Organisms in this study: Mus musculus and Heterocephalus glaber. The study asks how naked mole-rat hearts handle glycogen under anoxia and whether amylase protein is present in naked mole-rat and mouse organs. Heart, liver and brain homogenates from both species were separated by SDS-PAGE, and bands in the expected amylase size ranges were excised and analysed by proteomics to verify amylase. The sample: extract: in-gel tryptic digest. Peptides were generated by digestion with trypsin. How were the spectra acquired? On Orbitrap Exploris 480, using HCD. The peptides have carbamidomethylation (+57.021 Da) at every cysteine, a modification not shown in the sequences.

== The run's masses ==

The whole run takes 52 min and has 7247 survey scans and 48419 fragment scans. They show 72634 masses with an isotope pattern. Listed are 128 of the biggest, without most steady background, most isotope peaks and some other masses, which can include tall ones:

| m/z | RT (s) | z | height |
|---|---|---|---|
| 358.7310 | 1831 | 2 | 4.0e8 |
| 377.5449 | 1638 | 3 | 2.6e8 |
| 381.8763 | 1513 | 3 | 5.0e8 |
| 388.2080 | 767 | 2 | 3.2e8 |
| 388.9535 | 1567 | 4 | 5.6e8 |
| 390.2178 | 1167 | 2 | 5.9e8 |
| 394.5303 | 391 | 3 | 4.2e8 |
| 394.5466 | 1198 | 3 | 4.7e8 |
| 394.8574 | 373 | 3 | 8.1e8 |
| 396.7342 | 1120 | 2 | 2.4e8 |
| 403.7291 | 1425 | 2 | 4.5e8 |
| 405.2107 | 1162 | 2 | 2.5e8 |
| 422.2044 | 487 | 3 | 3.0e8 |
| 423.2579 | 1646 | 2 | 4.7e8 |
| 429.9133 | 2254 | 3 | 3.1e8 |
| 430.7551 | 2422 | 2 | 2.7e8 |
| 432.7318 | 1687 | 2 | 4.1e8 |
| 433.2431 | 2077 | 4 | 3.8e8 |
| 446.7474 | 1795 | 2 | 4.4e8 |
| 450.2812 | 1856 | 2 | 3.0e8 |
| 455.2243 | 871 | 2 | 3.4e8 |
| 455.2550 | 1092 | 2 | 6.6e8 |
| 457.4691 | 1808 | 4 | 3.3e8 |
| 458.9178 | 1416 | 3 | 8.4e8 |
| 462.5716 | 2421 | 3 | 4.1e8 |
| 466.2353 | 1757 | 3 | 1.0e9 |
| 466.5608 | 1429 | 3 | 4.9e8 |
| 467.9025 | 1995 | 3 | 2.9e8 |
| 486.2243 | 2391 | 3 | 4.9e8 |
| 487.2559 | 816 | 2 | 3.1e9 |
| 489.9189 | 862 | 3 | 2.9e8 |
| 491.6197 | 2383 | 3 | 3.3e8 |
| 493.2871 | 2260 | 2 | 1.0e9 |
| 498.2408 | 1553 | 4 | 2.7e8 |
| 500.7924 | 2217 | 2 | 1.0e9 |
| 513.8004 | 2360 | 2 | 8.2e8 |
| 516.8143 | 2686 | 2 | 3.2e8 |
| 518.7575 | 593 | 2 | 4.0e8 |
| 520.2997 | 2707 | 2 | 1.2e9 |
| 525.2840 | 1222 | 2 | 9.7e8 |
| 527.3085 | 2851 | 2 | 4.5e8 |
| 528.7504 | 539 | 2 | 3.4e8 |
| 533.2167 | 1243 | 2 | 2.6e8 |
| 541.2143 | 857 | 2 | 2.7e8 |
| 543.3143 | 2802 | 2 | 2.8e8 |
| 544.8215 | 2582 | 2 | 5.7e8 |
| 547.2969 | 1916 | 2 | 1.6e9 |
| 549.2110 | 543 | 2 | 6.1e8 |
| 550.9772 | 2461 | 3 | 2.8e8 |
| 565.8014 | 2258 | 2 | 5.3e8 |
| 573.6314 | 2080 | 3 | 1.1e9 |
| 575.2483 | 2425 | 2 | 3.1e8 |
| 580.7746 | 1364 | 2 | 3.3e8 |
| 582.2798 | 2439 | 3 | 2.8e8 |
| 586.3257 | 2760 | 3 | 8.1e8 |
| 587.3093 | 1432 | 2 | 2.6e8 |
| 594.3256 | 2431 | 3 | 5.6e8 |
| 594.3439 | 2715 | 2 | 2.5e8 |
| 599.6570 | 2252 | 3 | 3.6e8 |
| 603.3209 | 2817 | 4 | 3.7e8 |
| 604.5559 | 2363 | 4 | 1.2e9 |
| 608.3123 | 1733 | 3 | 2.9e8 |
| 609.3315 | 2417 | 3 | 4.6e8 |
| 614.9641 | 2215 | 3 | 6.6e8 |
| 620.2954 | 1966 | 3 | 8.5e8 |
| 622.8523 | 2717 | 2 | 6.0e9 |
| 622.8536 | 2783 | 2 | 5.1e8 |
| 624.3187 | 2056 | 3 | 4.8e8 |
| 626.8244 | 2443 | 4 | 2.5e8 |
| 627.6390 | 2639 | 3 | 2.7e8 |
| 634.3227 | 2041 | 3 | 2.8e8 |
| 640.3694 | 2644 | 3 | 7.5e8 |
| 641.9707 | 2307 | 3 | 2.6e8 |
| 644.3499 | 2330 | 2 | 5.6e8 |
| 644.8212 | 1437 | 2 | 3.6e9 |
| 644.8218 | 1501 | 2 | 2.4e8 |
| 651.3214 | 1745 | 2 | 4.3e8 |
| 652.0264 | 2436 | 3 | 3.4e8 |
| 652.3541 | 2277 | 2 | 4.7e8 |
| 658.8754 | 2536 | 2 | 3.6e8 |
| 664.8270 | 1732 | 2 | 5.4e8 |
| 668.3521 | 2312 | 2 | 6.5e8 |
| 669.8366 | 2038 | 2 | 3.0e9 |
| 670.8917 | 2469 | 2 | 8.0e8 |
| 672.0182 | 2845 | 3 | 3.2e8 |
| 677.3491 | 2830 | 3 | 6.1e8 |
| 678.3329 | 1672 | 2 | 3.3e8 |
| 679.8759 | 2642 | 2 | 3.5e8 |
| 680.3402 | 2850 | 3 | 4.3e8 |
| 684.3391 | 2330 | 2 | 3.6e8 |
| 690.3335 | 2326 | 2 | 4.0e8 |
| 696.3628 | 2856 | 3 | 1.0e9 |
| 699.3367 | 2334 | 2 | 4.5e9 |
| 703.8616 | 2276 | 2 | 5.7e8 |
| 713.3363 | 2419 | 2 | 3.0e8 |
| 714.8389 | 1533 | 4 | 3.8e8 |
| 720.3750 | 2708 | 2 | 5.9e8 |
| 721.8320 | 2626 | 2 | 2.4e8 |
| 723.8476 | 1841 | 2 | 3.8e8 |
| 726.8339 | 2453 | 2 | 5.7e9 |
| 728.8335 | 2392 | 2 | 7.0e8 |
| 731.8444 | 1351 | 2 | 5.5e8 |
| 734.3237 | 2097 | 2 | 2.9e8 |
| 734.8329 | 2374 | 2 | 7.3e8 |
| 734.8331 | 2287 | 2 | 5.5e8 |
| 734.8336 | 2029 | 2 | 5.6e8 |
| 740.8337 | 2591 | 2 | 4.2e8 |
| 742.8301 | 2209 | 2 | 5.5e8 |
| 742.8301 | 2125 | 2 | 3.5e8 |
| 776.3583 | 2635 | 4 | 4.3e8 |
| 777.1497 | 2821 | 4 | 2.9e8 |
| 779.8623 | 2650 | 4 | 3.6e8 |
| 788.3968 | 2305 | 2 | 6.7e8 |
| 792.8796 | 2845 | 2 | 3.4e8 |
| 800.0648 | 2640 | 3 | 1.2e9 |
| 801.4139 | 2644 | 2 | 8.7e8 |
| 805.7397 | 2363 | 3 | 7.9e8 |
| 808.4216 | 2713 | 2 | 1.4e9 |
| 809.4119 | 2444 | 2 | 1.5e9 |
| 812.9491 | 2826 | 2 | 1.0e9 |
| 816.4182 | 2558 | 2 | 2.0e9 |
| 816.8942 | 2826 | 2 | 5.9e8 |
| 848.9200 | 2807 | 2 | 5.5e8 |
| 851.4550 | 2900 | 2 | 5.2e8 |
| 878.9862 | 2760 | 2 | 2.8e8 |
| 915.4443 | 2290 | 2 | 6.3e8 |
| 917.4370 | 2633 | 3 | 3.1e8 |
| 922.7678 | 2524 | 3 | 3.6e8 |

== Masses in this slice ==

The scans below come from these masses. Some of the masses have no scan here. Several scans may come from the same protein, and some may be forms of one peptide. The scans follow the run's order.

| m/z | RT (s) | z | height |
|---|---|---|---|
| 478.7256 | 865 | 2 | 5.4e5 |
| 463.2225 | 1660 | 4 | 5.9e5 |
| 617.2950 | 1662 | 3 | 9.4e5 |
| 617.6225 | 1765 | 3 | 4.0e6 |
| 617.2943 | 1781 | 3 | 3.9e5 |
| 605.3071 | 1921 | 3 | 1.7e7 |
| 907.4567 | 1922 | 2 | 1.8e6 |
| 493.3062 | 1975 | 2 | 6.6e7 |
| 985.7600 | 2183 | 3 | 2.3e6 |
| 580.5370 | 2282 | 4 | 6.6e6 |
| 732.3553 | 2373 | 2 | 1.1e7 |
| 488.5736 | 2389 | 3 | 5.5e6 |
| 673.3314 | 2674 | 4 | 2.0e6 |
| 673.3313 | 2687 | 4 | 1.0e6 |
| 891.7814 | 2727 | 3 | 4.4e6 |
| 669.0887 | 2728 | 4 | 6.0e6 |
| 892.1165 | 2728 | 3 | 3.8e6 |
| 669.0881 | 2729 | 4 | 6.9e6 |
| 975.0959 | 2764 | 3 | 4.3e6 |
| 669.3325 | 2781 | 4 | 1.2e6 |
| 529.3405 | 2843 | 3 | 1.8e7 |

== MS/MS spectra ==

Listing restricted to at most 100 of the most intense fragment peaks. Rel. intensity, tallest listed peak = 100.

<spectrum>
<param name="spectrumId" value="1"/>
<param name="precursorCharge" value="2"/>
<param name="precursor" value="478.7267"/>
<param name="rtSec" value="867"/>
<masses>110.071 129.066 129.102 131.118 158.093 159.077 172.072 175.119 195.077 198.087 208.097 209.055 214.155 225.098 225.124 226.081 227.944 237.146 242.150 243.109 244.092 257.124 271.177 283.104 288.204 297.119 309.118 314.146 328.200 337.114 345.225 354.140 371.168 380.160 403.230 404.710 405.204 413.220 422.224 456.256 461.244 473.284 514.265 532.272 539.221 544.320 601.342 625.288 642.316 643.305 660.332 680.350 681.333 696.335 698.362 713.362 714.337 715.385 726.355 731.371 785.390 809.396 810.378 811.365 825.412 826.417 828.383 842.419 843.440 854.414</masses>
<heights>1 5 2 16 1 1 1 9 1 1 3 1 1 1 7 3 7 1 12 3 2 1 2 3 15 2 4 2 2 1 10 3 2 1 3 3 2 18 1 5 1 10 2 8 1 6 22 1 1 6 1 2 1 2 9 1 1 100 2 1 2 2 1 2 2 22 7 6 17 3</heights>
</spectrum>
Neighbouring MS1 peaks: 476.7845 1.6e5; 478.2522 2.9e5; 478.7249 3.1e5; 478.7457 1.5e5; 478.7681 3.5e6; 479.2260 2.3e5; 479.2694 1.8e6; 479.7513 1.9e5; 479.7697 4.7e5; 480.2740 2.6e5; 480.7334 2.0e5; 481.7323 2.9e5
Interpreted peaks: 129.066 is b2; 158.093 is y1-NH3; 175.119 is y1; 198.087 is a3; 226.081 is b3; 271.177 is y2-NH3; 288.204 is y2; 297.119 is b4; 403.230 is y3; 514.265 is y4-H2O; 532.272 is y4; 642.316 is y5-H2O; 643.305 is y5-NH3; 660.332 is y5; 713.362 is y6-H2O; 714.337 is y6-NH3; 731.371 is y6; 810.378 is y7-H2O; 811.365 is y7-NH3; 828.383 is y7
Candidate: GAD[-18.0106]AQEDLR
Estimated probability: 0.85
Other possibilities: n/a

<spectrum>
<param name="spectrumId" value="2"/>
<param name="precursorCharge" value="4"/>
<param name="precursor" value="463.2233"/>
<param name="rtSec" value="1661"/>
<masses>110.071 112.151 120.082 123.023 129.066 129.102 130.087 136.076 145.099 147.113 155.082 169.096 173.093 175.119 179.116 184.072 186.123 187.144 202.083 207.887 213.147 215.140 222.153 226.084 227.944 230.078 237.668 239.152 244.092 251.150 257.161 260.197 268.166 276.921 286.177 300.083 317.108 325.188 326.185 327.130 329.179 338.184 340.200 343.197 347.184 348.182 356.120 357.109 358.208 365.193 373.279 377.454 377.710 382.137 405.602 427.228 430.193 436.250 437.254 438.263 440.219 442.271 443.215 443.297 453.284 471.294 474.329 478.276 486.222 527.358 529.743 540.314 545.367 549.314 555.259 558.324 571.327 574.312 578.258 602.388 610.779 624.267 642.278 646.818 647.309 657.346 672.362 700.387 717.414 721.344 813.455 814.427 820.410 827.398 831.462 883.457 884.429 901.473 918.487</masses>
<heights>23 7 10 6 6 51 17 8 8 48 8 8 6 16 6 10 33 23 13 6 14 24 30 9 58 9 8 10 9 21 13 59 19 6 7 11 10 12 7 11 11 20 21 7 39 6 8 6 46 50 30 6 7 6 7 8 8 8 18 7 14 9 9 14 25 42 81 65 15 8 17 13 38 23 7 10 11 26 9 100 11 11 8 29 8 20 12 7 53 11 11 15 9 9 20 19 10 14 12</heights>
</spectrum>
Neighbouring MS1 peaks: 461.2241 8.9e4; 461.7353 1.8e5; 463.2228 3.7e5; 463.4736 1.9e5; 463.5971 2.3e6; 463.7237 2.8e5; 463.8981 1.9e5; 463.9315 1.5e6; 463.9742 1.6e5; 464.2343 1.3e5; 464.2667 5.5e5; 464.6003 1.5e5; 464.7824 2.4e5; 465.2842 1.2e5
Interpreted peaks: 110.071 is immonium H; 136.076 is immonium Y; 175.119 is y1; 251.150 is b2; 338.184 is y2; 347.184 is b3-H2O; 365.193 is b3; 437.254 is y3; 440.219 is b8++; 478.276 is b4; 486.222 is y7++; 529.743 is y8++; 549.314 is b5; 574.312 is y4; 578.258 is y9-NH3++; 642.278 is y10-H2O++; 657.346 is y5-CH4SO; 721.344 is y5; 820.410 is y6-CH4SO
Candidate: HLNLAENSSYM[+15.9949]HVYR
Estimated probability: 0.99
Other possibilities: n/a
Looks chimeric with: GKATISNDGATILK (3+, m/z 463.60): 147.113 is y1; 186.123 is b2; 257.161 is b3; 260.197 is y2; 358.208 is b4; 373.279 is y3; 471.294 is b5; 474.329 is y4; 545.367 is y5; 558.324 is b6; 602.388 is y6; 717.414 is y7; 831.462 is y8; 918.487 is y9

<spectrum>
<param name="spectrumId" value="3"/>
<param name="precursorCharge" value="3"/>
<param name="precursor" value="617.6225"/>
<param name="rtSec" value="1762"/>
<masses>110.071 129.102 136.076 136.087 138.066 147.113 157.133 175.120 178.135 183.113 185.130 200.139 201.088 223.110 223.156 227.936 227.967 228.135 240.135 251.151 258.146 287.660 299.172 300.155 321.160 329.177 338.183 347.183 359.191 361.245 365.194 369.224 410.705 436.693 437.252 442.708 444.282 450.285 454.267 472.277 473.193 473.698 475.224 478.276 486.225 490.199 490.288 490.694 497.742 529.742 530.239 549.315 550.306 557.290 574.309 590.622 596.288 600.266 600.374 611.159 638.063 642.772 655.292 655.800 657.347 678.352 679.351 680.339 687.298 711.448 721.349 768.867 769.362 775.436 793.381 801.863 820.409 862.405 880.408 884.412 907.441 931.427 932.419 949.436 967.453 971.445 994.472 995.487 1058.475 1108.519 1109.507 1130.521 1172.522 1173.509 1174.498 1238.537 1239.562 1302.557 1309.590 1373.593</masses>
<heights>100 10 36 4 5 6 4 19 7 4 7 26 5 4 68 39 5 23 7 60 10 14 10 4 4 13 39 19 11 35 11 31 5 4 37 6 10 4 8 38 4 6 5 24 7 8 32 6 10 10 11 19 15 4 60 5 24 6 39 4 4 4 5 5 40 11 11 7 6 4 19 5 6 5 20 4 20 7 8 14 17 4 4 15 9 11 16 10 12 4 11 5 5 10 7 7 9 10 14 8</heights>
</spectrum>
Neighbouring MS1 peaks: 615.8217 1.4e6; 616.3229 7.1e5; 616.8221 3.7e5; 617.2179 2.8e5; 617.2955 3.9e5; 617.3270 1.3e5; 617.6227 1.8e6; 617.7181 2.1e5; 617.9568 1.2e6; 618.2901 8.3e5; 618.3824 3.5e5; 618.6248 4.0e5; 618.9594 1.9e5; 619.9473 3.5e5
Against scan 2, the neutral mass is about 0.98 Da heavier. Shared peaks include scan 2's b5, y1, y2, y3, y4, y5, y7++ and y8++.
Interpreted peaks: 110.071 is immonium H; 136.076 is immonium Y; 157.133 is int LA-CO; 175.120 is y1; 185.130 is int LA; 200.139 is int LN-CO; 201.088 is int AE; 223.156 is a2; 228.135 is int LN; 251.151 is b2; 287.660 is y4++; 299.172 is int NLA; 321.160 is y2-NH3; 338.183 is y2; 347.183 is b3-H2O; 365.194 is b3; 437.252 is y3; 442.708 is y6++; 450.285 is a4; 475.224 is b9-H2O++; 478.276 is b4; 486.225 is y7++; 497.742 is y8-CH4SO++; 529.742 is y8++; 530.239 is y8++ isotope; 549.315 is b5; 557.290 is y4-NH3; 574.309 is y4; 596.288 is precursor-CH4SO+++; 642.772 is y10-H2O++; 655.292 is y11-CH4SO++; 657.347 is y5-CH4SO; 678.352 is b6; 687.298 is y11++; 721.349 is y5; 793.381 is b7; 820.409 is y6-CH4SO; 862.405 is b8-H2O; 880.408 is b8; 884.412 is y6; 907.441 is y7-CH4SO; 949.436 is b9-H2O; 967.453 is b9; 971.445 is y7; 994.472 is y8-CH4SO; 1058.475 is y8; 1109.507 is y9-CH4SO; 1130.521 is b10; 1173.509 is y9; 1302.557 is y10; 1309.590 is y11-CH4SO; 1373.593 is y11
Candidate: HLNLAEN[+0.9840]SSYM[+15.9949]HVYR
Estimated probability: 0.98
Other possibilities: n/a

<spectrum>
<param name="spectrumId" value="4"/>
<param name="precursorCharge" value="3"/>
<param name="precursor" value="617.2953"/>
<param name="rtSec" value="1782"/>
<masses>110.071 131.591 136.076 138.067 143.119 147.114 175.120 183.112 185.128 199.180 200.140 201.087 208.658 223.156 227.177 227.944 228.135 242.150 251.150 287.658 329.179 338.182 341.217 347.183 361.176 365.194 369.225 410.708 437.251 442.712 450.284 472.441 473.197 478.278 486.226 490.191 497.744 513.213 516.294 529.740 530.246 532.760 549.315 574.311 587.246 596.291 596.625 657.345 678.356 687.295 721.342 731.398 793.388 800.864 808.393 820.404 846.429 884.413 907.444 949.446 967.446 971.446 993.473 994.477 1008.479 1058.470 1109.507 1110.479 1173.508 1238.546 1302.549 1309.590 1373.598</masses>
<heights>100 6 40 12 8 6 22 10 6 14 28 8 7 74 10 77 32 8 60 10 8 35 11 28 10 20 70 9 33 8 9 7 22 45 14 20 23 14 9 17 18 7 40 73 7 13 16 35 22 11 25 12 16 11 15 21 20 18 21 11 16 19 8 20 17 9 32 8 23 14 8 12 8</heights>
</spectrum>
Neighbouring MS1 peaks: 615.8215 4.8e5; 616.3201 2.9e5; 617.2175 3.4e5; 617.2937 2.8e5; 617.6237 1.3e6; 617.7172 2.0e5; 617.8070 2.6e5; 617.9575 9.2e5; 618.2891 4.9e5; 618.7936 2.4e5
The same neutral mass as scan 2, in a different charge state, but 2 min later. The peaks in common include scan 2's b5, y1, y2, y3, y4, y5, y7++ and y8++.
Interpreted peaks: 110.071 is immonium H; 136.076 is immonium Y; 175.120 is y1; 185.128 is int LA; 200.140 is int LN-CO; 201.087 is int AE; 223.156 is a2; 228.135 is int LN; 251.150 is b2; 287.658 is y4++; 329.179 is y5-CH4SO++; 338.182 is y2; 341.217 is int LNL; 347.183 is b3-H2O; 361.176 is y5++; 365.194 is b3; 410.708 is y6-CH4SO++; 437.251 is y3; 442.712 is y6++; 450.284 is a4; 478.278 is b4; 486.226 is y7++; 497.744 is y8-CH4SO++; 529.740 is y8++; 530.246 is y8++ isotope; 549.315 is b5; 574.311 is y4; 657.345 is y5-CH4SO; 678.356 is b6; 721.342 is y5; 884.413 is y6; 907.444 is y7-CH4SO; 949.446 is b9-NH3; 971.446 is y7; 994.477 is y8-CH4SO; 1058.470 is y8
Candidate: HLNLAENSSYM[+15.9949]HVYR
Estimated probability: 0.99
Other possibilities: n/a

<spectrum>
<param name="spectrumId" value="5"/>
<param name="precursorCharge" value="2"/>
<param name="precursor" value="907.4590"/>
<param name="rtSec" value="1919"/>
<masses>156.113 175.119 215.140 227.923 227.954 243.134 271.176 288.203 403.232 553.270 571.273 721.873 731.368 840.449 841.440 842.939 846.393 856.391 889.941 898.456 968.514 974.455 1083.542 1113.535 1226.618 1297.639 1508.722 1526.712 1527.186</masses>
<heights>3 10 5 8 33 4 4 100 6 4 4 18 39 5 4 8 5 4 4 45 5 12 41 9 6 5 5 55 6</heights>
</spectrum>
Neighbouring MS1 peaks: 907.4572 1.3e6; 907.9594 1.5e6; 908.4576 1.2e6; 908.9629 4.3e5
Against scan 1, the neutral mass is about 857.46 Da heavier. Recurring here: scan 1's y1, y2, y3 and y6. Moved by the same mass: that scan's b3 to 1083.542 (b10 here).
Interpreted peaks: 175.119 is y1; 215.140 is a2; 243.134 is b2; 271.176 is y2-NH3; 288.203 is y2; 403.232 is y3; 571.273 is b5; 721.873 is y13++; 731.368 is y6; 840.449 is b7; 842.939 is y15++; 846.393 is y7; 898.456 is precursor-H2O++; 968.514 is b9; 974.455 is y9; 1083.542 is b10; 1113.535 is y10-NH3; 1226.618 is y11-NH3; 1297.639 is y12-NH3; 1526.712 is b14
Candidate: ELEQAIRGADAQEDLR
Estimated probability: 0.99
Other possibilities: n/a

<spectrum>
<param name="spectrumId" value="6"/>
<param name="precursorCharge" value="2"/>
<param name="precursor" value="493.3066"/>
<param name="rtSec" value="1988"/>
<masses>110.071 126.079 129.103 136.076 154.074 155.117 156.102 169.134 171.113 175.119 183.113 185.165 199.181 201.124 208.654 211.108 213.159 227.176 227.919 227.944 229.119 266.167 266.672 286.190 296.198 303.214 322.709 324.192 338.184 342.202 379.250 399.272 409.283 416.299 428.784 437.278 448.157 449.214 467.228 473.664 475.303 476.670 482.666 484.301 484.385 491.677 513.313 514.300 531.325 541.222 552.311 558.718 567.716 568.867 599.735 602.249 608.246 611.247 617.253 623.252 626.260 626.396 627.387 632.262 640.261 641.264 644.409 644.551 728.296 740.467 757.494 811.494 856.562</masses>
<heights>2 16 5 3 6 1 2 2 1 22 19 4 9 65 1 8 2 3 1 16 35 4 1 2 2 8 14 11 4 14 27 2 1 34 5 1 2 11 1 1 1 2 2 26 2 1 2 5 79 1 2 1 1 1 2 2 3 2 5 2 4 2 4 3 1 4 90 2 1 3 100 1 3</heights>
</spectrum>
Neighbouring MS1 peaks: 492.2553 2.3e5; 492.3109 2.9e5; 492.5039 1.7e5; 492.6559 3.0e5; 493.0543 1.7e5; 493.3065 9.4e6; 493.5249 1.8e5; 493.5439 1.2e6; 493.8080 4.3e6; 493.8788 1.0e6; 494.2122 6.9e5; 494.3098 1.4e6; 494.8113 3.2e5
Interpreted peaks: 175.119 is y1; 185.165 is int VL-CO; 199.181 is int LL-CO; 201.124 is a2; 211.108 is b2-H2O; 213.159 is int VL; 227.176 is int LL; 229.119 is b2; 266.167 is y4++; 286.190 is y2-NH3; 303.214 is y2; 322.709 is y5++; 324.192 is b3-H2O; 342.202 is b3; 379.250 is y6++; 399.272 is y3-NH3; 416.299 is y3; 428.784 is y7++; 437.278 is b4-H2O; 484.301 is precursor-H2O++; 513.313 is y4-H2O; 514.300 is y4-NH3; 531.325 is y4; 626.396 is y5-H2O; 627.387 is y5-NH3; 644.409 is y5; 740.467 is y6-NH3; 757.494 is y6; 811.494 is b7; 856.562 is y7
Candidate: EVLLDIKR
Estimated probability: 0.99
Other possibilities: n/a

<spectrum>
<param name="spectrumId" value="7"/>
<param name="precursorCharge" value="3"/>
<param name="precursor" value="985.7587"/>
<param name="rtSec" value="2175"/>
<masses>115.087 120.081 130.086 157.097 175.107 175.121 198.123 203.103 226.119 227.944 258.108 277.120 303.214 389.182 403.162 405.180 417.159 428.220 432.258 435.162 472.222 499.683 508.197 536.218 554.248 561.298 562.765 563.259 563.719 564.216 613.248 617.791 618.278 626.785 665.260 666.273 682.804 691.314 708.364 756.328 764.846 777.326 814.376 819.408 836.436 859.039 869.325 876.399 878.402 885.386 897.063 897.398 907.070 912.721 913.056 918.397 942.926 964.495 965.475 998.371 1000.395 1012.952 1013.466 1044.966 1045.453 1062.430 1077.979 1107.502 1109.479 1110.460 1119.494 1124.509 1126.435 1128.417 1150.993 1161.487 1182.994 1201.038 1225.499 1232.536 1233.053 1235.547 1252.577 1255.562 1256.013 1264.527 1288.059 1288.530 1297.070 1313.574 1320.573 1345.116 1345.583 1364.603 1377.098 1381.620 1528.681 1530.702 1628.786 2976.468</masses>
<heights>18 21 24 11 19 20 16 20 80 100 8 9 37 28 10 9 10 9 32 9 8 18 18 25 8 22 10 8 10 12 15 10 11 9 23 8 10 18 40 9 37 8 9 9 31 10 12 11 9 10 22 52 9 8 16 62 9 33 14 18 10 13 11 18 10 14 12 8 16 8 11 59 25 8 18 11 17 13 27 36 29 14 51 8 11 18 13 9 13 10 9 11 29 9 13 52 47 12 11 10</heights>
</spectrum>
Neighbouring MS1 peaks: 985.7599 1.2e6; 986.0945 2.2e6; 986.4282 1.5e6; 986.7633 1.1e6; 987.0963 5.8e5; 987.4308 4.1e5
Interpreted peaks: 120.081 is immonium F; 175.107 is a2; 175.121 is y1; 198.123 is int PQ-CO; 203.103 is b2; 226.119 is int PQ; 258.108 is int EQ; 277.120 is int FE; 303.214 is y2; 389.182 is int PQY; 405.180 is int FEQ; 417.159 is int QCQ; 428.220 is b4; 432.258 is y3; 536.218 is int PQYM[+15.9949]; 554.248 is y8-NH3++; 561.298 is y4; 562.765 is y8++; 617.791 is y9-H2O++; 618.278 is y9-NH3++; 626.785 is y9++; 665.260 is int PQYM[+15.9949]E; 682.804 is y10-NH3++; 691.314 is y10++; 708.364 is y5; 756.328 is y11-NH3++; 764.846 is y11++; 814.376 is y12++; 819.408 is y6-NH3; 836.436 is y6; 878.402 is y13++; 918.397 is y21+++; 942.926 is y14++; 964.495 is y7; 1044.966 is y16++; 1107.502 is y8-NH3; 1109.479 is y17++; 1124.509 is y8; 1150.993 is y18-CH4SO++; 1182.994 is y18++; 1232.536 is y19-CH4SO++; 1235.547 is y9-NH3; 1252.577 is y9; 1256.013 is y19-NH3++; 1264.527 is y19++; 1364.603 is y10-NH3; 1377.098 is y21++; 1381.620 is y10; 1528.681 is y11
Candidate: TTPQYM[+15.9949]EGM[+15.9949]EQVFEQCQQFEEKR
Estimated probability: 0.99
Other possibilities: n/a

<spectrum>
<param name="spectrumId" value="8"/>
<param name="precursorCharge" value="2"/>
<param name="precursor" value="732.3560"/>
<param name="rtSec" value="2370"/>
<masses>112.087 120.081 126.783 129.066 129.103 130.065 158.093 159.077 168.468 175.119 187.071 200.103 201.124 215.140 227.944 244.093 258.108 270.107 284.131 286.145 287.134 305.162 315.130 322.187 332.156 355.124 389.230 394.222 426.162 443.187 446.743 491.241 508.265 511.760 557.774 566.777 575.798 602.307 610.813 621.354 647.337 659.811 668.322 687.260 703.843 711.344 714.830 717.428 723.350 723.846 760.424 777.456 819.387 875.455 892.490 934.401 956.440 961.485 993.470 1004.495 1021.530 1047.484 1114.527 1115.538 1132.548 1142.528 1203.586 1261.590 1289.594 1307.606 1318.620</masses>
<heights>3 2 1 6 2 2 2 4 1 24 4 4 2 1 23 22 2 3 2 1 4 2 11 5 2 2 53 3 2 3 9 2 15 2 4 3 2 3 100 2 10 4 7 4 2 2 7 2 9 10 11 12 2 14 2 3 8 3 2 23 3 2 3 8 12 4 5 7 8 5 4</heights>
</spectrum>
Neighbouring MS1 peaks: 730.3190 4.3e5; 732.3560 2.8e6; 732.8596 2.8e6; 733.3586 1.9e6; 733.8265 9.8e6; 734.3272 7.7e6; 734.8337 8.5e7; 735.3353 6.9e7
Interpreted peaks: 112.087 is immonium R-NH3; 120.081 is immonium F; 129.066 is b2; 158.093 is y1-NH3; 159.077 is int AD-CO; 175.119 is y1; 187.071 is int AD; 200.103 is int AQ; 244.093 is b3; 258.108 is int QE; 287.134 is a4; 305.162 is y2-NH3; 315.130 is b4; 322.187 is y2; 426.162 is b5-NH3; 443.187 is b5; 446.743 is y6++; 491.241 is y3-NH3; 508.265 is y3; 566.777 is y8-NH3++; 602.307 is y9-NH3++; 610.813 is y9++; 647.337 is y4-NH3; 659.811 is y10-NH3++; 668.322 is y10++; 687.260 is b7; 703.843 is y11++; 723.350 is precursor-H2O++; 723.846 is precursor-NH3++; 760.424 is y5-NH3; 777.456 is y5; 875.455 is y6-NH3; 892.490 is y6; 956.440 is b9; 1004.495 is y7-NH3; 1021.530 is y7; 1114.527 is a10; 1132.548 is y8-NH3; 1142.528 is b10; 1203.586 is y9-NH3; 1261.590 is a11; 1289.594 is b11; 1318.620 is y10-NH3
Candidate: GADAQEDLRWFR
Estimated probability: 0.99
Other possibilities: n/a

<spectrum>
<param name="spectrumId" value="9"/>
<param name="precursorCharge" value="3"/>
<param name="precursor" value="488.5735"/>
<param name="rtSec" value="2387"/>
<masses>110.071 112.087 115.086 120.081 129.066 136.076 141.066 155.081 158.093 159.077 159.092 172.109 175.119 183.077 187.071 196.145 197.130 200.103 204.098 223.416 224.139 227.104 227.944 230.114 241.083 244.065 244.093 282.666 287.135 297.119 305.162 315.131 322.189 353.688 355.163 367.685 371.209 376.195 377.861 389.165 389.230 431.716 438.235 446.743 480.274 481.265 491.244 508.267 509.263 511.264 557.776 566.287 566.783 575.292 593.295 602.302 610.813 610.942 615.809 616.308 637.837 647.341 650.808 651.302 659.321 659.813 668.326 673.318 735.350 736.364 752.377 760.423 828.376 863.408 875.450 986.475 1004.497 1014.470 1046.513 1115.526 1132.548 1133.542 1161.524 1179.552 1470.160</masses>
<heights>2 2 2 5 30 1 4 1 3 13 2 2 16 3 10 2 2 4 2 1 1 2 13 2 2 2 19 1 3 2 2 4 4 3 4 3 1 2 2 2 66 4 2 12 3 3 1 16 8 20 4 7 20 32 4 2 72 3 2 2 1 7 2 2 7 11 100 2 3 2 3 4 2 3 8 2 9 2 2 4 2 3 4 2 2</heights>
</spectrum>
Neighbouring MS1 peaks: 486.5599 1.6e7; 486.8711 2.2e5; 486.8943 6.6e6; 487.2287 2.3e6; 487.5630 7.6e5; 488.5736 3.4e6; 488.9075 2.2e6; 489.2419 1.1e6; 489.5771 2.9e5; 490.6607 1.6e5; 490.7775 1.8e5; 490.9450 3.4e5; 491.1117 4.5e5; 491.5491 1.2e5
Same neutral mass as scan 8, at another charge and at about the same time. The peaks in common include that scan's b3, b4, y1, y2, y3, y6++, y9++ and y10++.
Interpreted peaks: 112.087 is immonium R-NH3; 120.081 is immonium F; 129.066 is b2; 158.093 is y1-NH3; 159.077 is int AD-CO; 159.092 is immonium W; 172.109 is int AQ-CO; 175.119 is y1; 187.071 is int AD; 200.103 is int AQ; 244.093 is b3; 287.135 is a4; 297.119 is b4-H2O; 305.162 is y2-NH3; 315.131 is b4; 322.189 is y2; 389.230 is y5++; 438.235 is y6-NH3++; 446.743 is y6++; 491.244 is y3-NH3; 508.267 is y3; 511.264 is y7++; 566.287 is y8-H2O++; 566.783 is y8-NH3++; 575.292 is y8++; 602.302 is y9-NH3++; 610.813 is y9++; 647.341 is y4-NH3; 659.321 is y10-H2O++; 659.813 is y10-NH3++; 668.326 is y10++; 760.423 is y5-NH3; 875.450 is y6-NH3; 1004.497 is y7-NH3; 1132.548 is y8-NH3; 1133.542 is y8-NH3 isotope
Candidate: GADAQEDLRWFR
Estimated probability: 0.99
Other possibilities: n/a

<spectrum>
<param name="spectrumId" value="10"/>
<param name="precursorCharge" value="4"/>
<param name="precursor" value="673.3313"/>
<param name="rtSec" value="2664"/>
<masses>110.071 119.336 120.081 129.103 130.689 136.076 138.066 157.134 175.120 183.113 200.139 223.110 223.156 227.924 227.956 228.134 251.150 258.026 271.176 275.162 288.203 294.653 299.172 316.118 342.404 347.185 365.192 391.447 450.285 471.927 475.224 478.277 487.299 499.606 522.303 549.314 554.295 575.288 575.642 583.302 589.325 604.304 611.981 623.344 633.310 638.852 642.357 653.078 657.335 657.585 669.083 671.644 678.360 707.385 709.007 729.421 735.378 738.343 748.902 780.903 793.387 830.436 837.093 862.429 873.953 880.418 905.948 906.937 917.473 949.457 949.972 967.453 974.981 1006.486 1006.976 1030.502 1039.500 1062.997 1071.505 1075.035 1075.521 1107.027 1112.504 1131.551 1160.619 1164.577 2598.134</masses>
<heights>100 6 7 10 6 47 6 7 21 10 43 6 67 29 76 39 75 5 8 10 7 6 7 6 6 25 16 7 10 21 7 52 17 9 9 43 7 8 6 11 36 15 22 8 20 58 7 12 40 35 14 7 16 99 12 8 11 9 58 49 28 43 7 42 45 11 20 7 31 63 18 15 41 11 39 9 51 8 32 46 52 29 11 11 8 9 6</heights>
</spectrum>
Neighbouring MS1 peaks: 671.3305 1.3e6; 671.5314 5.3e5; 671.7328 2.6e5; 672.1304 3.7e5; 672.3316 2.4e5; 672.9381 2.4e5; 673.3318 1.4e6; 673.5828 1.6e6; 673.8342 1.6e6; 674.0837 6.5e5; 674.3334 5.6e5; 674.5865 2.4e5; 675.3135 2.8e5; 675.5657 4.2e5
Against scan 3, this peptide measures about 839.45 Da heavier. Shared peaks include that scan's b3, b4, b5, b6, b7, b8, b9 and y1. Shifted by that mass, divided by the ion's charge: scan 3's y4++ to 707.385 (y11++ here), y6++ to 862.429 (y13++ here), y7++ to 905.948 (y14++ here), y8++ to 949.457 (y15++ here), y11++ to 1107.027 (y18++ here).
Interpreted peaks: 110.071 is immonium H; 136.076 is immonium Y; 175.120 is y1; 200.139 is int LN-CO; 223.156 is a2; 228.134 is int LN; 251.150 is b2; 271.176 is y2-NH3; 275.162 is b5++; 288.203 is y2; 299.172 is int NLA; 347.185 is b3-H2O; 365.192 is b3; 450.285 is a4; 471.927 is y11+++; 475.224 is b9-H2O++; 478.277 is b4; 487.299 is y4; 549.314 is b5; 575.288 is y13+++; 589.325 is y9++; 604.304 is y14+++; 633.310 is y15+++; 638.852 is y10++; 657.335 is precursor-CH4SO++++; 657.585 is precursor-CH4SO++++ isotope; 669.083 is precursor-NH3++++; 671.644 is y16+++; 678.360 is b6; 707.385 is y11++; 729.421 is y6; 738.343 is y18+++; 748.902 is y12-CH4SO++; 780.903 is y12++; 793.387 is b7; 830.436 is y13-CH4SO++; 862.429 is y13++; 873.953 is y14-CH4SO++; 880.418 is b8; 905.948 is y14++; 949.457 is y15++; 967.453 is b9; 974.981 is y16-CH4SO++; 1006.976 is y16++; 1039.500 is y17-CH4SO++; 1062.997 is y17-NH3++; 1071.505 is y17++; 1107.027 is y18++; 1112.504 is b10-H2O; 1160.619 is y9-NH3
Candidate: HLNLAEN[+0.9840]SSYM[+15.9949]HVYRELEQAIR
Estimated probability: 0.99
Other possibilities: n/a

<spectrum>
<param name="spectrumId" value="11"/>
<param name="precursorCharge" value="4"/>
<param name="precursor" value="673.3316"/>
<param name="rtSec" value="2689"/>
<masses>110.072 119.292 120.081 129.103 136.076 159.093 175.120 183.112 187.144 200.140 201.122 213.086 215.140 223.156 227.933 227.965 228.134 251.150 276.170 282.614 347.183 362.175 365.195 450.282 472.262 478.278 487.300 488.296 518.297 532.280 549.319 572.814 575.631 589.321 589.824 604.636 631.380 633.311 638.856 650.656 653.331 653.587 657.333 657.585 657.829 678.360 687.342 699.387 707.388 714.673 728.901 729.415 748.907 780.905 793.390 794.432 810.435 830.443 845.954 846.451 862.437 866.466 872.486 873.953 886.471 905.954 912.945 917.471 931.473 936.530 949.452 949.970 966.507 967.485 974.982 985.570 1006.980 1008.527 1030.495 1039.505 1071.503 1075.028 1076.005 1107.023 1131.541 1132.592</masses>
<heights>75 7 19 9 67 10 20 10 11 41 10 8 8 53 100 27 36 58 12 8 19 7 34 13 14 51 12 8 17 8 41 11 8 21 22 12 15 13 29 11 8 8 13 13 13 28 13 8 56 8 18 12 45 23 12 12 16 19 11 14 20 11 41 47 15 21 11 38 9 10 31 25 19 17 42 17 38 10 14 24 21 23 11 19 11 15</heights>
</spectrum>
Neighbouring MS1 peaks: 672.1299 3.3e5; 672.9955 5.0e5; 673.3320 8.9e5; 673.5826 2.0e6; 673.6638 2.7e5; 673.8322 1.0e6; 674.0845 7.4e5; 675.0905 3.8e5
Same precursor as scan 10 and at about the same time. The peaks in common include scan 10's y11++, y12++, y13++, y14++, y15+++, y16++, y17++ and y18++.
Interpreted peaks: 110.072 is immonium H; 136.076 is immonium Y; 175.120 is y1; 200.140 is int LN-CO; 223.156 is a2; 228.134 is int LN; 251.150 is b2; 347.183 is b3-H2O; 365.195 is b3; 450.282 is a4; 478.278 is b4; 487.300 is y4; 549.319 is b5; 589.321 is y9++; 589.824 is y9++ isotope; 633.311 is y15+++; 638.856 is y10++; 657.333 is precursor-CH4SO++++; 657.585 is precursor-CH4SO++++ isotope; 678.360 is b6; 707.388 is y11++; 714.673 is y17+++; 748.907 is y12-CH4SO++; 780.905 is y12++; 793.390 is b7; 862.437 is y13++; 873.953 is y14-CH4SO++; 905.954 is y14++; 974.982 is y16-CH4SO++; 1006.980 is y16++; 1039.505 is y17-CH4SO++; 1071.503 is y17++; 1075.028 is y18-CH4SO++; 1107.023 is y18++
Candidate: HLNLAEN[+0.9840]SSYM[+15.9949]HVYRELEQAIR
Estimated probability: 0.98
Other possibilities: n/a

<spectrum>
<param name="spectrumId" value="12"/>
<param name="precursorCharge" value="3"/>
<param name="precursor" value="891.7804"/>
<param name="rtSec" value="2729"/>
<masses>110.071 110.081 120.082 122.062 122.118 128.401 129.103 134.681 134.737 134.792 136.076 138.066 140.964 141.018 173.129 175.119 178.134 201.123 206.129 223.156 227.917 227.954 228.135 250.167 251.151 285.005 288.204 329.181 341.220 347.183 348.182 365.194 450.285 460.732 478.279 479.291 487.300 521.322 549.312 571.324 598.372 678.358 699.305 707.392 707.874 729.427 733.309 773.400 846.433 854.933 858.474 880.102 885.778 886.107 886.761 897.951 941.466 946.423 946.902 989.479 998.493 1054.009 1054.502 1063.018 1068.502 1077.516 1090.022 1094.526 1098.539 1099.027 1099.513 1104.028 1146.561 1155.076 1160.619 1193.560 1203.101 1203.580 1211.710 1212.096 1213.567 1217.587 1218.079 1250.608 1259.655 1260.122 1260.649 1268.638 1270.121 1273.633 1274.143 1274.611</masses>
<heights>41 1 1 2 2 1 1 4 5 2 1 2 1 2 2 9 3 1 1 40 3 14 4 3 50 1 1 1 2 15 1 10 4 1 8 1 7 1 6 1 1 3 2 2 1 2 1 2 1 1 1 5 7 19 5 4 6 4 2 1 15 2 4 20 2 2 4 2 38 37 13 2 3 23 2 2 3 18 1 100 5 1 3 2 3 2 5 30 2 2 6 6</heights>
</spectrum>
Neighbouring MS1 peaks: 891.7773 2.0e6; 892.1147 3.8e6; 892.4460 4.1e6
Relative to scan 10, the neutral mass is about 16.98 Da lighter. The peaks in common include that scan's b4, b5, b6, y1, y2, y4, y6 and y11++. Moved by the same mass, divided by the ion's charge: that scan's y16++ to 998.493, y17++ to 1063.018, y18++ to 1098.539.
Interpreted peaks: 110.071 is immonium H; 136.076 is immonium Y; 175.119 is y1; 223.156 is a2; 228.135 is int LN; 251.151 is b2; 288.204 is y2; 341.220 is int LNL; 347.183 is b3-H2O; 365.194 is b3; 450.285 is a4; 478.279 is b4; 487.300 is y4; 521.322 is a5; 549.312 is b5; 678.358 is b6; 707.392 is y11++; 729.427 is y6; 858.474 is y7; 885.778 is precursor-H2O+++; 886.107 is precursor-NH3+++; 897.951 is y14++; 941.466 is y15++; 989.479 is y16-H2O++; 998.493 is y16++; 1054.009 is y17-H2O++; 1054.502 is y17-NH3++; 1063.018 is y17++; 1090.022 is y18-NH3++; 1098.539 is y18++; 1146.561 is y19-NH3++; 1155.076 is y19++; 1160.619 is y9-NH3; 1193.560 is b20++; 1203.101 is y20-H2O++; 1203.580 is y20-NH3++; 1212.096 is y20++; 1260.122 is y21-NH3++; 1268.638 is y21++
Candidate: HLNLAENSSYMHVYRELEQAIR
Estimated probability: 0.99
Other possibilities: n/a

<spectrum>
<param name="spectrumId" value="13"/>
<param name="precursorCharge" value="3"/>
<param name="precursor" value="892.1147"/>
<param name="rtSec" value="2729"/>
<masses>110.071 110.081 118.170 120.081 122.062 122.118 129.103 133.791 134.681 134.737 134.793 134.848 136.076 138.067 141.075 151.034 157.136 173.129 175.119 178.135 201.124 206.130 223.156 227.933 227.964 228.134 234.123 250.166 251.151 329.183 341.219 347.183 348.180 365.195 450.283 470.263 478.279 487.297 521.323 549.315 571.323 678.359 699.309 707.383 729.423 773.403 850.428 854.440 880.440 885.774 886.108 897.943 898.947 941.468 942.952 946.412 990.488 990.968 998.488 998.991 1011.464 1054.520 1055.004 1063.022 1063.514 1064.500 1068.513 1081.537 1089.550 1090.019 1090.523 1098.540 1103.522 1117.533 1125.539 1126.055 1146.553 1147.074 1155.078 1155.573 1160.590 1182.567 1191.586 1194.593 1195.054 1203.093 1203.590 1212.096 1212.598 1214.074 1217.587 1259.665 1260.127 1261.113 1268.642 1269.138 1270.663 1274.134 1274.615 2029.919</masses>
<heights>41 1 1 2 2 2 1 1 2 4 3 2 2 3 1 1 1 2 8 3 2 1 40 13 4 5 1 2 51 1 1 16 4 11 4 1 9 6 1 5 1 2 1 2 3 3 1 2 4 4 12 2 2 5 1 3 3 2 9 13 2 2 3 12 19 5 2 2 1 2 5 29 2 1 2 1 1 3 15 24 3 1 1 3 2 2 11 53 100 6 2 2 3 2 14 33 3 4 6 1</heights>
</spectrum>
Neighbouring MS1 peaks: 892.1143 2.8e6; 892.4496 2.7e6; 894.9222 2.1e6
Interpreted peaks: 110.071 is immonium H; 136.076 is immonium Y; 175.119 is y1; 223.156 is a2; 228.134 is int LN; 251.151 is b2; 341.219 is int LNL; 347.183 is b3-H2O; 365.195 is b3; 450.283 is a4; 478.279 is b4; 487.297 is y4; 521.323 is a5; 549.315 is b5; 678.359 is b6; 699.309 is b12++; 707.383 is y11++; 729.423 is y6; 854.440 is y13++; 885.774 is precursor-H2O+++; 886.108 is precursor-NH3+++; 897.943 is y14++; 941.468 is y15++; 998.488 is y16++; 998.991 is y16++ isotope; 1063.022 is y17++; 1063.514 is y17++ isotope; 1090.019 is y18-NH3++; 1090.523 is y18-NH3++ isotope; 1098.540 is y18++; 1146.553 is y19-NH3++; 1155.078 is y19++; 1155.573 is y19++ isotope; 1160.590 is y9-NH3; 1203.093 is y20-H2O++; 1203.590 is y20-NH3++; 1212.096 is y20++; 1212.598 is y20++ isotope; 1259.665 is y10-NH3; 1260.127 is y21-NH3++; 1268.642 is y21++; 1269.138 is y21++ isotope
Candidate: HLNLAENSSYMHVYRELEQAIR selected as M+1
Estimated probability: 0.99
Other possibilities: n/a

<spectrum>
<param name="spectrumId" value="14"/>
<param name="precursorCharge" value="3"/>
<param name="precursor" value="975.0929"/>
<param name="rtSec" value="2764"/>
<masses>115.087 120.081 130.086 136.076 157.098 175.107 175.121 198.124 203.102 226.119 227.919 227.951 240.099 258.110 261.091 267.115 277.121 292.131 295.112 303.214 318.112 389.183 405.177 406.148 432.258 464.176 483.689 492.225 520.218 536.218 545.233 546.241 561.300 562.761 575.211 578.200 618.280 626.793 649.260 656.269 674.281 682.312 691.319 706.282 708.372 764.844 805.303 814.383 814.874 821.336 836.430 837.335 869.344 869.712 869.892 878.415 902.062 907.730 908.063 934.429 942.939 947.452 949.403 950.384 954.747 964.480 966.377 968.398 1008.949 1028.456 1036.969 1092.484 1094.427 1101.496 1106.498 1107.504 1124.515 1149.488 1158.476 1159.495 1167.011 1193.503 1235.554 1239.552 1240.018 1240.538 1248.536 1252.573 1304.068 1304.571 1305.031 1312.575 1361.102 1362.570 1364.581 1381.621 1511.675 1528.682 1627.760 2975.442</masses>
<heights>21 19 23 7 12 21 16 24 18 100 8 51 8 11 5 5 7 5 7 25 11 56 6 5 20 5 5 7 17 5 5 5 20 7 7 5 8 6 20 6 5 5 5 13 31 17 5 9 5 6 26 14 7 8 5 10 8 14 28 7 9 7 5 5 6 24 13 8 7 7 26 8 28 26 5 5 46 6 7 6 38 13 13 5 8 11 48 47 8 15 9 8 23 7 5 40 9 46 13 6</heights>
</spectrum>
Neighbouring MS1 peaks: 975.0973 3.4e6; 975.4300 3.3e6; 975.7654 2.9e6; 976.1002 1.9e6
Against scan 7, this peptide measures about 32.00 Da lighter. Recurring here: scan 7's y9++, y10, y10++, y11, y11++, y12++, y13++ and y14++. Moved by the same mass, divided by the ion's charge: scan 7's y18++ to 1167.011, y19++ to 1248.536, y21++ to 1361.102, y21+++ to 907.730.
Interpreted peaks: 120.081 is immonium F; 136.076 is immonium Y; 175.107 is a2; 175.121 is y1; 198.124 is int PQ-CO; 203.102 is b2; 226.119 is int PQ; 240.099 is int EQ-H2O; 258.110 is int EQ; 261.091 is int ME; 267.115 is int YM-CO; 277.121 is int FE; 292.131 is int QY; 295.112 is int YM; 303.214 is y2; 318.112 is int MEG; 389.183 is int PQY; 405.177 is int FEQ; 432.258 is y3; 561.300 is y4; 562.761 is y8++; 618.280 is y9-NH3++; 626.793 is y9++; 682.312 is y10-H2O++; 691.319 is y10++; 708.372 is y5; 764.844 is y11++; 814.383 is y12++; 836.430 is y6; 869.892 is y13-NH3++; 878.415 is y13++; 907.730 is y21+++; 908.063 is y21+++ isotope; 934.429 is y14-NH3++; 942.939 is y14++; 947.452 is y7-NH3; 964.480 is y7; 1028.456 is y16-NH3++; 1036.969 is y16++; 1092.484 is y17-H2O++; 1101.496 is y17++; 1106.498 is y8-H2O; 1107.504 is y8-NH3; 1124.515 is y8; 1158.476 is y18-NH3++; 1167.011 is y18++; 1235.554 is y9-NH3; 1239.552 is y19-H2O++; 1240.018 is y19-NH3++; 1248.536 is y19++; 1252.573 is y9; 1304.068 is y20-NH3++; 1304.571 is y20-NH3++ isotope; 1312.575 is y20++; 1361.102 is y21++; 1364.581 is y10-NH3; 1381.621 is y10; 1511.675 is y11-NH3; 1528.682 is y11; 1627.760 is y12
Candidate: TTPQYMEGMEQVFEQCQQFEEKR
Estimated probability: 0.99
Other possibilities: n/a

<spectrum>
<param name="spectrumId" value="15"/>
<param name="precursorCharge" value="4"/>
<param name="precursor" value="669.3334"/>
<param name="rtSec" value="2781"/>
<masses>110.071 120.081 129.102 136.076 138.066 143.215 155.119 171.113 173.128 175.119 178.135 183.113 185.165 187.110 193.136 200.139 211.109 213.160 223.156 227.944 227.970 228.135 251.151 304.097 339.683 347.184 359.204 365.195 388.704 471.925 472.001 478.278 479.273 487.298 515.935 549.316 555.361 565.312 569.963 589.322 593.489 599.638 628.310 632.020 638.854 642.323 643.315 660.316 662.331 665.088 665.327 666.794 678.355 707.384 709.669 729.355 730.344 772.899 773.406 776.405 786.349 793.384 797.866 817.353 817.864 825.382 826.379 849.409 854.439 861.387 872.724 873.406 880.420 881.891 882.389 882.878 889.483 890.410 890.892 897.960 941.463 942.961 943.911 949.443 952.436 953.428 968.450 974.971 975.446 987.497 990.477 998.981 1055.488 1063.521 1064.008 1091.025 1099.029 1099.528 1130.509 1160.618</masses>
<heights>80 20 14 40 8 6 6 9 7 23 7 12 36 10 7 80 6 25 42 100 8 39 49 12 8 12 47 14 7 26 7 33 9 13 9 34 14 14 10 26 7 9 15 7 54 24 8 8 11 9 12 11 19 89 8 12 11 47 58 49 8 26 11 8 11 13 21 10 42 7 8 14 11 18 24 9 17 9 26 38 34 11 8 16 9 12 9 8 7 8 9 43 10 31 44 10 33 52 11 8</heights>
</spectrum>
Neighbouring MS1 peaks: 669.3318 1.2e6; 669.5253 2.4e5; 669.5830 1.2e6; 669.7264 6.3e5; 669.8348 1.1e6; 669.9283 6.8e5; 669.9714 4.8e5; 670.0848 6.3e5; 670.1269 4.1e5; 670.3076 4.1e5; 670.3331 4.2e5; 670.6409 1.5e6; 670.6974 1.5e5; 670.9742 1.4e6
Against scan 12, the neutral mass is about 0.99 Da heavier. Shared peaks include that scan's b4, b5, b6, y1, y4, y11++, y14++ and y15++. Moved by the same mass, divided by the ion's charge: scan 12's y16++ to 998.981, y18++ to 1099.029.
Interpreted peaks: 110.071 is immonium H; 136.076 is immonium Y; 175.119 is y1; 200.139 is int LN-CO; 223.156 is a2; 228.135 is int LN; 251.151 is b2; 339.683 is b6++; 347.184 is b3-H2O; 365.195 is b3; 471.925 is y11+++; 478.278 is b4; 487.298 is y4; 549.316 is b5; 569.963 is y13+++; 589.322 is y9++; 638.854 is y10++; 678.355 is b6; 707.384 is y11++; 772.899 is y12++; 773.406 is y12++ isotope; 793.384 is b7; 854.439 is y13++; 880.420 is b8; 897.960 is y14++; 941.463 is y15++; 949.443 is b9-H2O; 990.477 is y16-NH3++; 998.981 is y16++; 1099.029 is y18++; 1099.528 is y18++ isotope; 1130.509 is b10; 1160.618 is y9-NH3
Candidate: HLNLAEN[+0.9840]SSYMHVYRELEQAIR
Estimated probability: 0.99
Other possibilities: n/a

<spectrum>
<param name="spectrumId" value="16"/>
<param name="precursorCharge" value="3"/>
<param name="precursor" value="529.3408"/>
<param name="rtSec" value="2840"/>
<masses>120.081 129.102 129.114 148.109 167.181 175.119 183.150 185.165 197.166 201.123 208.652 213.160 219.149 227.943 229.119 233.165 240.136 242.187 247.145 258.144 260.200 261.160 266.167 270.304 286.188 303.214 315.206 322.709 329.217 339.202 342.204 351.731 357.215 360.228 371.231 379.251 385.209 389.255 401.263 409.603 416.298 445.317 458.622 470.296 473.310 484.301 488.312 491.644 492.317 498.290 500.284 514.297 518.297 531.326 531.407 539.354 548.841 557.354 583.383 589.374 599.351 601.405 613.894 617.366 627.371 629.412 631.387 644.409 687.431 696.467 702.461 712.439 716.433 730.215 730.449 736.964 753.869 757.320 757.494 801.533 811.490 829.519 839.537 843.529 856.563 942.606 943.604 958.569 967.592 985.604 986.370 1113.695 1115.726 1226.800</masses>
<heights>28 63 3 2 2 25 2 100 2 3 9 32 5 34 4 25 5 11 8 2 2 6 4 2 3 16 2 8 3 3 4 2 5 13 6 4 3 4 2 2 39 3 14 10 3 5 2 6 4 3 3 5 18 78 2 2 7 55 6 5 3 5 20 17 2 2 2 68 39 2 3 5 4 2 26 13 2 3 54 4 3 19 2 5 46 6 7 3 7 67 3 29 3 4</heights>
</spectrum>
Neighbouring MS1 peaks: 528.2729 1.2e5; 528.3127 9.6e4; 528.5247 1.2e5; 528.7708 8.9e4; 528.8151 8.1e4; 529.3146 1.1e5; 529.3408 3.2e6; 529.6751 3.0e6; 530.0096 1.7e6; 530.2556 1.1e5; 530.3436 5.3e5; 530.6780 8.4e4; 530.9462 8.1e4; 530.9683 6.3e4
Compared with scan 6, the neutral mass is about 600.40 Da heavier. Shared peaks include that scan's y3, y4, y4++, y5, y5++, y6, y6++ and y7. Moved by the same mass: scan 6's b2 to 829.519 (b7 here), b3 to 942.606 (b8 here).
Interpreted peaks: 120.081 is immonium F; 129.114 is immonium R; 175.119 is y1; 185.165 is a2; 201.123 is int EV-CO; 208.652 is y3++; 213.160 is b2; 219.149 is int VF-CO; 229.119 is int EV; 233.165 is int FL-CO; 240.136 is int KE-H2O; 242.187 is int LK; 247.145 is int VF; 258.144 is int KE; 261.160 is int FL; 266.167 is y4++; 286.188 is y2-NH3; 303.214 is y2; 322.709 is y5++; 342.204 is int EVL; 357.215 is b6-NH3++; 360.228 is b3; 371.231 is int LKE; 379.251 is y6++; 389.255 is int FLK; 409.603 is y10+++; 416.298 is y3; 445.317 is a4; 458.622 is y11+++; 470.296 is int LKEV; 473.310 is b4; 484.301 is y8-H2O++; 491.644 is y12+++; 514.297 is y4-NH3; 518.297 is int FLKE; 531.326 is y4; 548.841 is y9-NH3++; 557.354 is y9++; 601.405 is b5; 613.894 is y10++; 644.409 is y5; 687.431 is y11++; 712.439 is b6-H2O; 730.449 is b6; 736.964 is y12++; 757.494 is y6; 829.519 is b7; 839.537 is y7-NH3; 856.563 is y7; 942.606 is b8; 943.604 is b8 isotope; 967.592 is y8-H2O; 985.604 is y8; 1113.695 is y9
Candidate: LVFLKEVLLDIKR
Estimated probability: 0.99
Other possibilities: n/a

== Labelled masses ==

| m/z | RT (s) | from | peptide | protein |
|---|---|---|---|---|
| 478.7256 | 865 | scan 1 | GAD[-18.0106]AQEDLR | Pacsin1 |
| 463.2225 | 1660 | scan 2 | HLNLAENSSYM[+15.9949]HVYR | Pacsin1 |
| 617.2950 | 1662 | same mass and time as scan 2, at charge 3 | HLNLAENSSYM[+15.9949]HVYR | Pacsin1 |
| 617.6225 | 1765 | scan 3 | HLNLAEN[+0.9840]SSYM[+15.9949]HVYR | Pacsin1 |
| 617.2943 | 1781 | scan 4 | HLNLAENSSYM[+15.9949]HVYR | Pacsin1 |
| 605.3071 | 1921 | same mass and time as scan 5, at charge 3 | ELEQAIRGADAQEDLR | Pacsin1 |
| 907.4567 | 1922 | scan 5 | ELEQAIRGADAQEDLR | Pacsin1 |
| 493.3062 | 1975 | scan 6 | EVLLDIKR | Pacsin1 |
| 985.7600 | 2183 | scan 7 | TTPQYM[+15.9949]EGM[+15.9949]EQVFEQCQQFEEKR | Pacsin1 |
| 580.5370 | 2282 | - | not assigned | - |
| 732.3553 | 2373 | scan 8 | GADAQEDLRWFR | Pacsin1 |
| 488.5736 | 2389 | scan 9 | GADAQEDLRWFR | Pacsin1 |
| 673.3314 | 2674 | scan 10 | HLNLAEN[+0.9840]SSYM[+15.9949]HVYRELEQAIR | Pacsin1 |
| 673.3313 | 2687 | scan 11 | HLNLAEN[+0.9840]SSYM[+15.9949]HVYRELEQAIR | Pacsin1 |
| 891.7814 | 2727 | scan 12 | HLNLAENSSYMHVYRELEQAIR | Pacsin1 |
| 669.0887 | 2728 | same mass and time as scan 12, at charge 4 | HLNLAENSSYMHVYRELEQAIR | Pacsin1 |
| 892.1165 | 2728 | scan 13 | HLNLAENSSYMHVYRELEQAIR selected as M+1 | Pacsin1 |
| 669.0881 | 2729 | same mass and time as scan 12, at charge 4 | HLNLAENSSYMHVYRELEQAIR | Pacsin1 |
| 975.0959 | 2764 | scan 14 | TTPQYMEGMEQVFEQCQQFEEKR | Pacsin1 |
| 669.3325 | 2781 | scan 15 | HLNLAEN[+0.9840]SSYMHVYRELEQAIR | Pacsin1 |
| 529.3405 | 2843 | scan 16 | LVFLKEVLLDIKR | Pacsin1 |

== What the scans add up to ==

- Scans 1, 2, 3, 4, 5, 6, 7, 8, 9, 10, 11, 12, 13, 14, 15 and 16: 8 peptides of Protein kinase C and casein kinase substrate in neurons protein 1 (Pacsin1, Q61644, Mus musculus). These scans cover residues 216-285 of its 441 residues.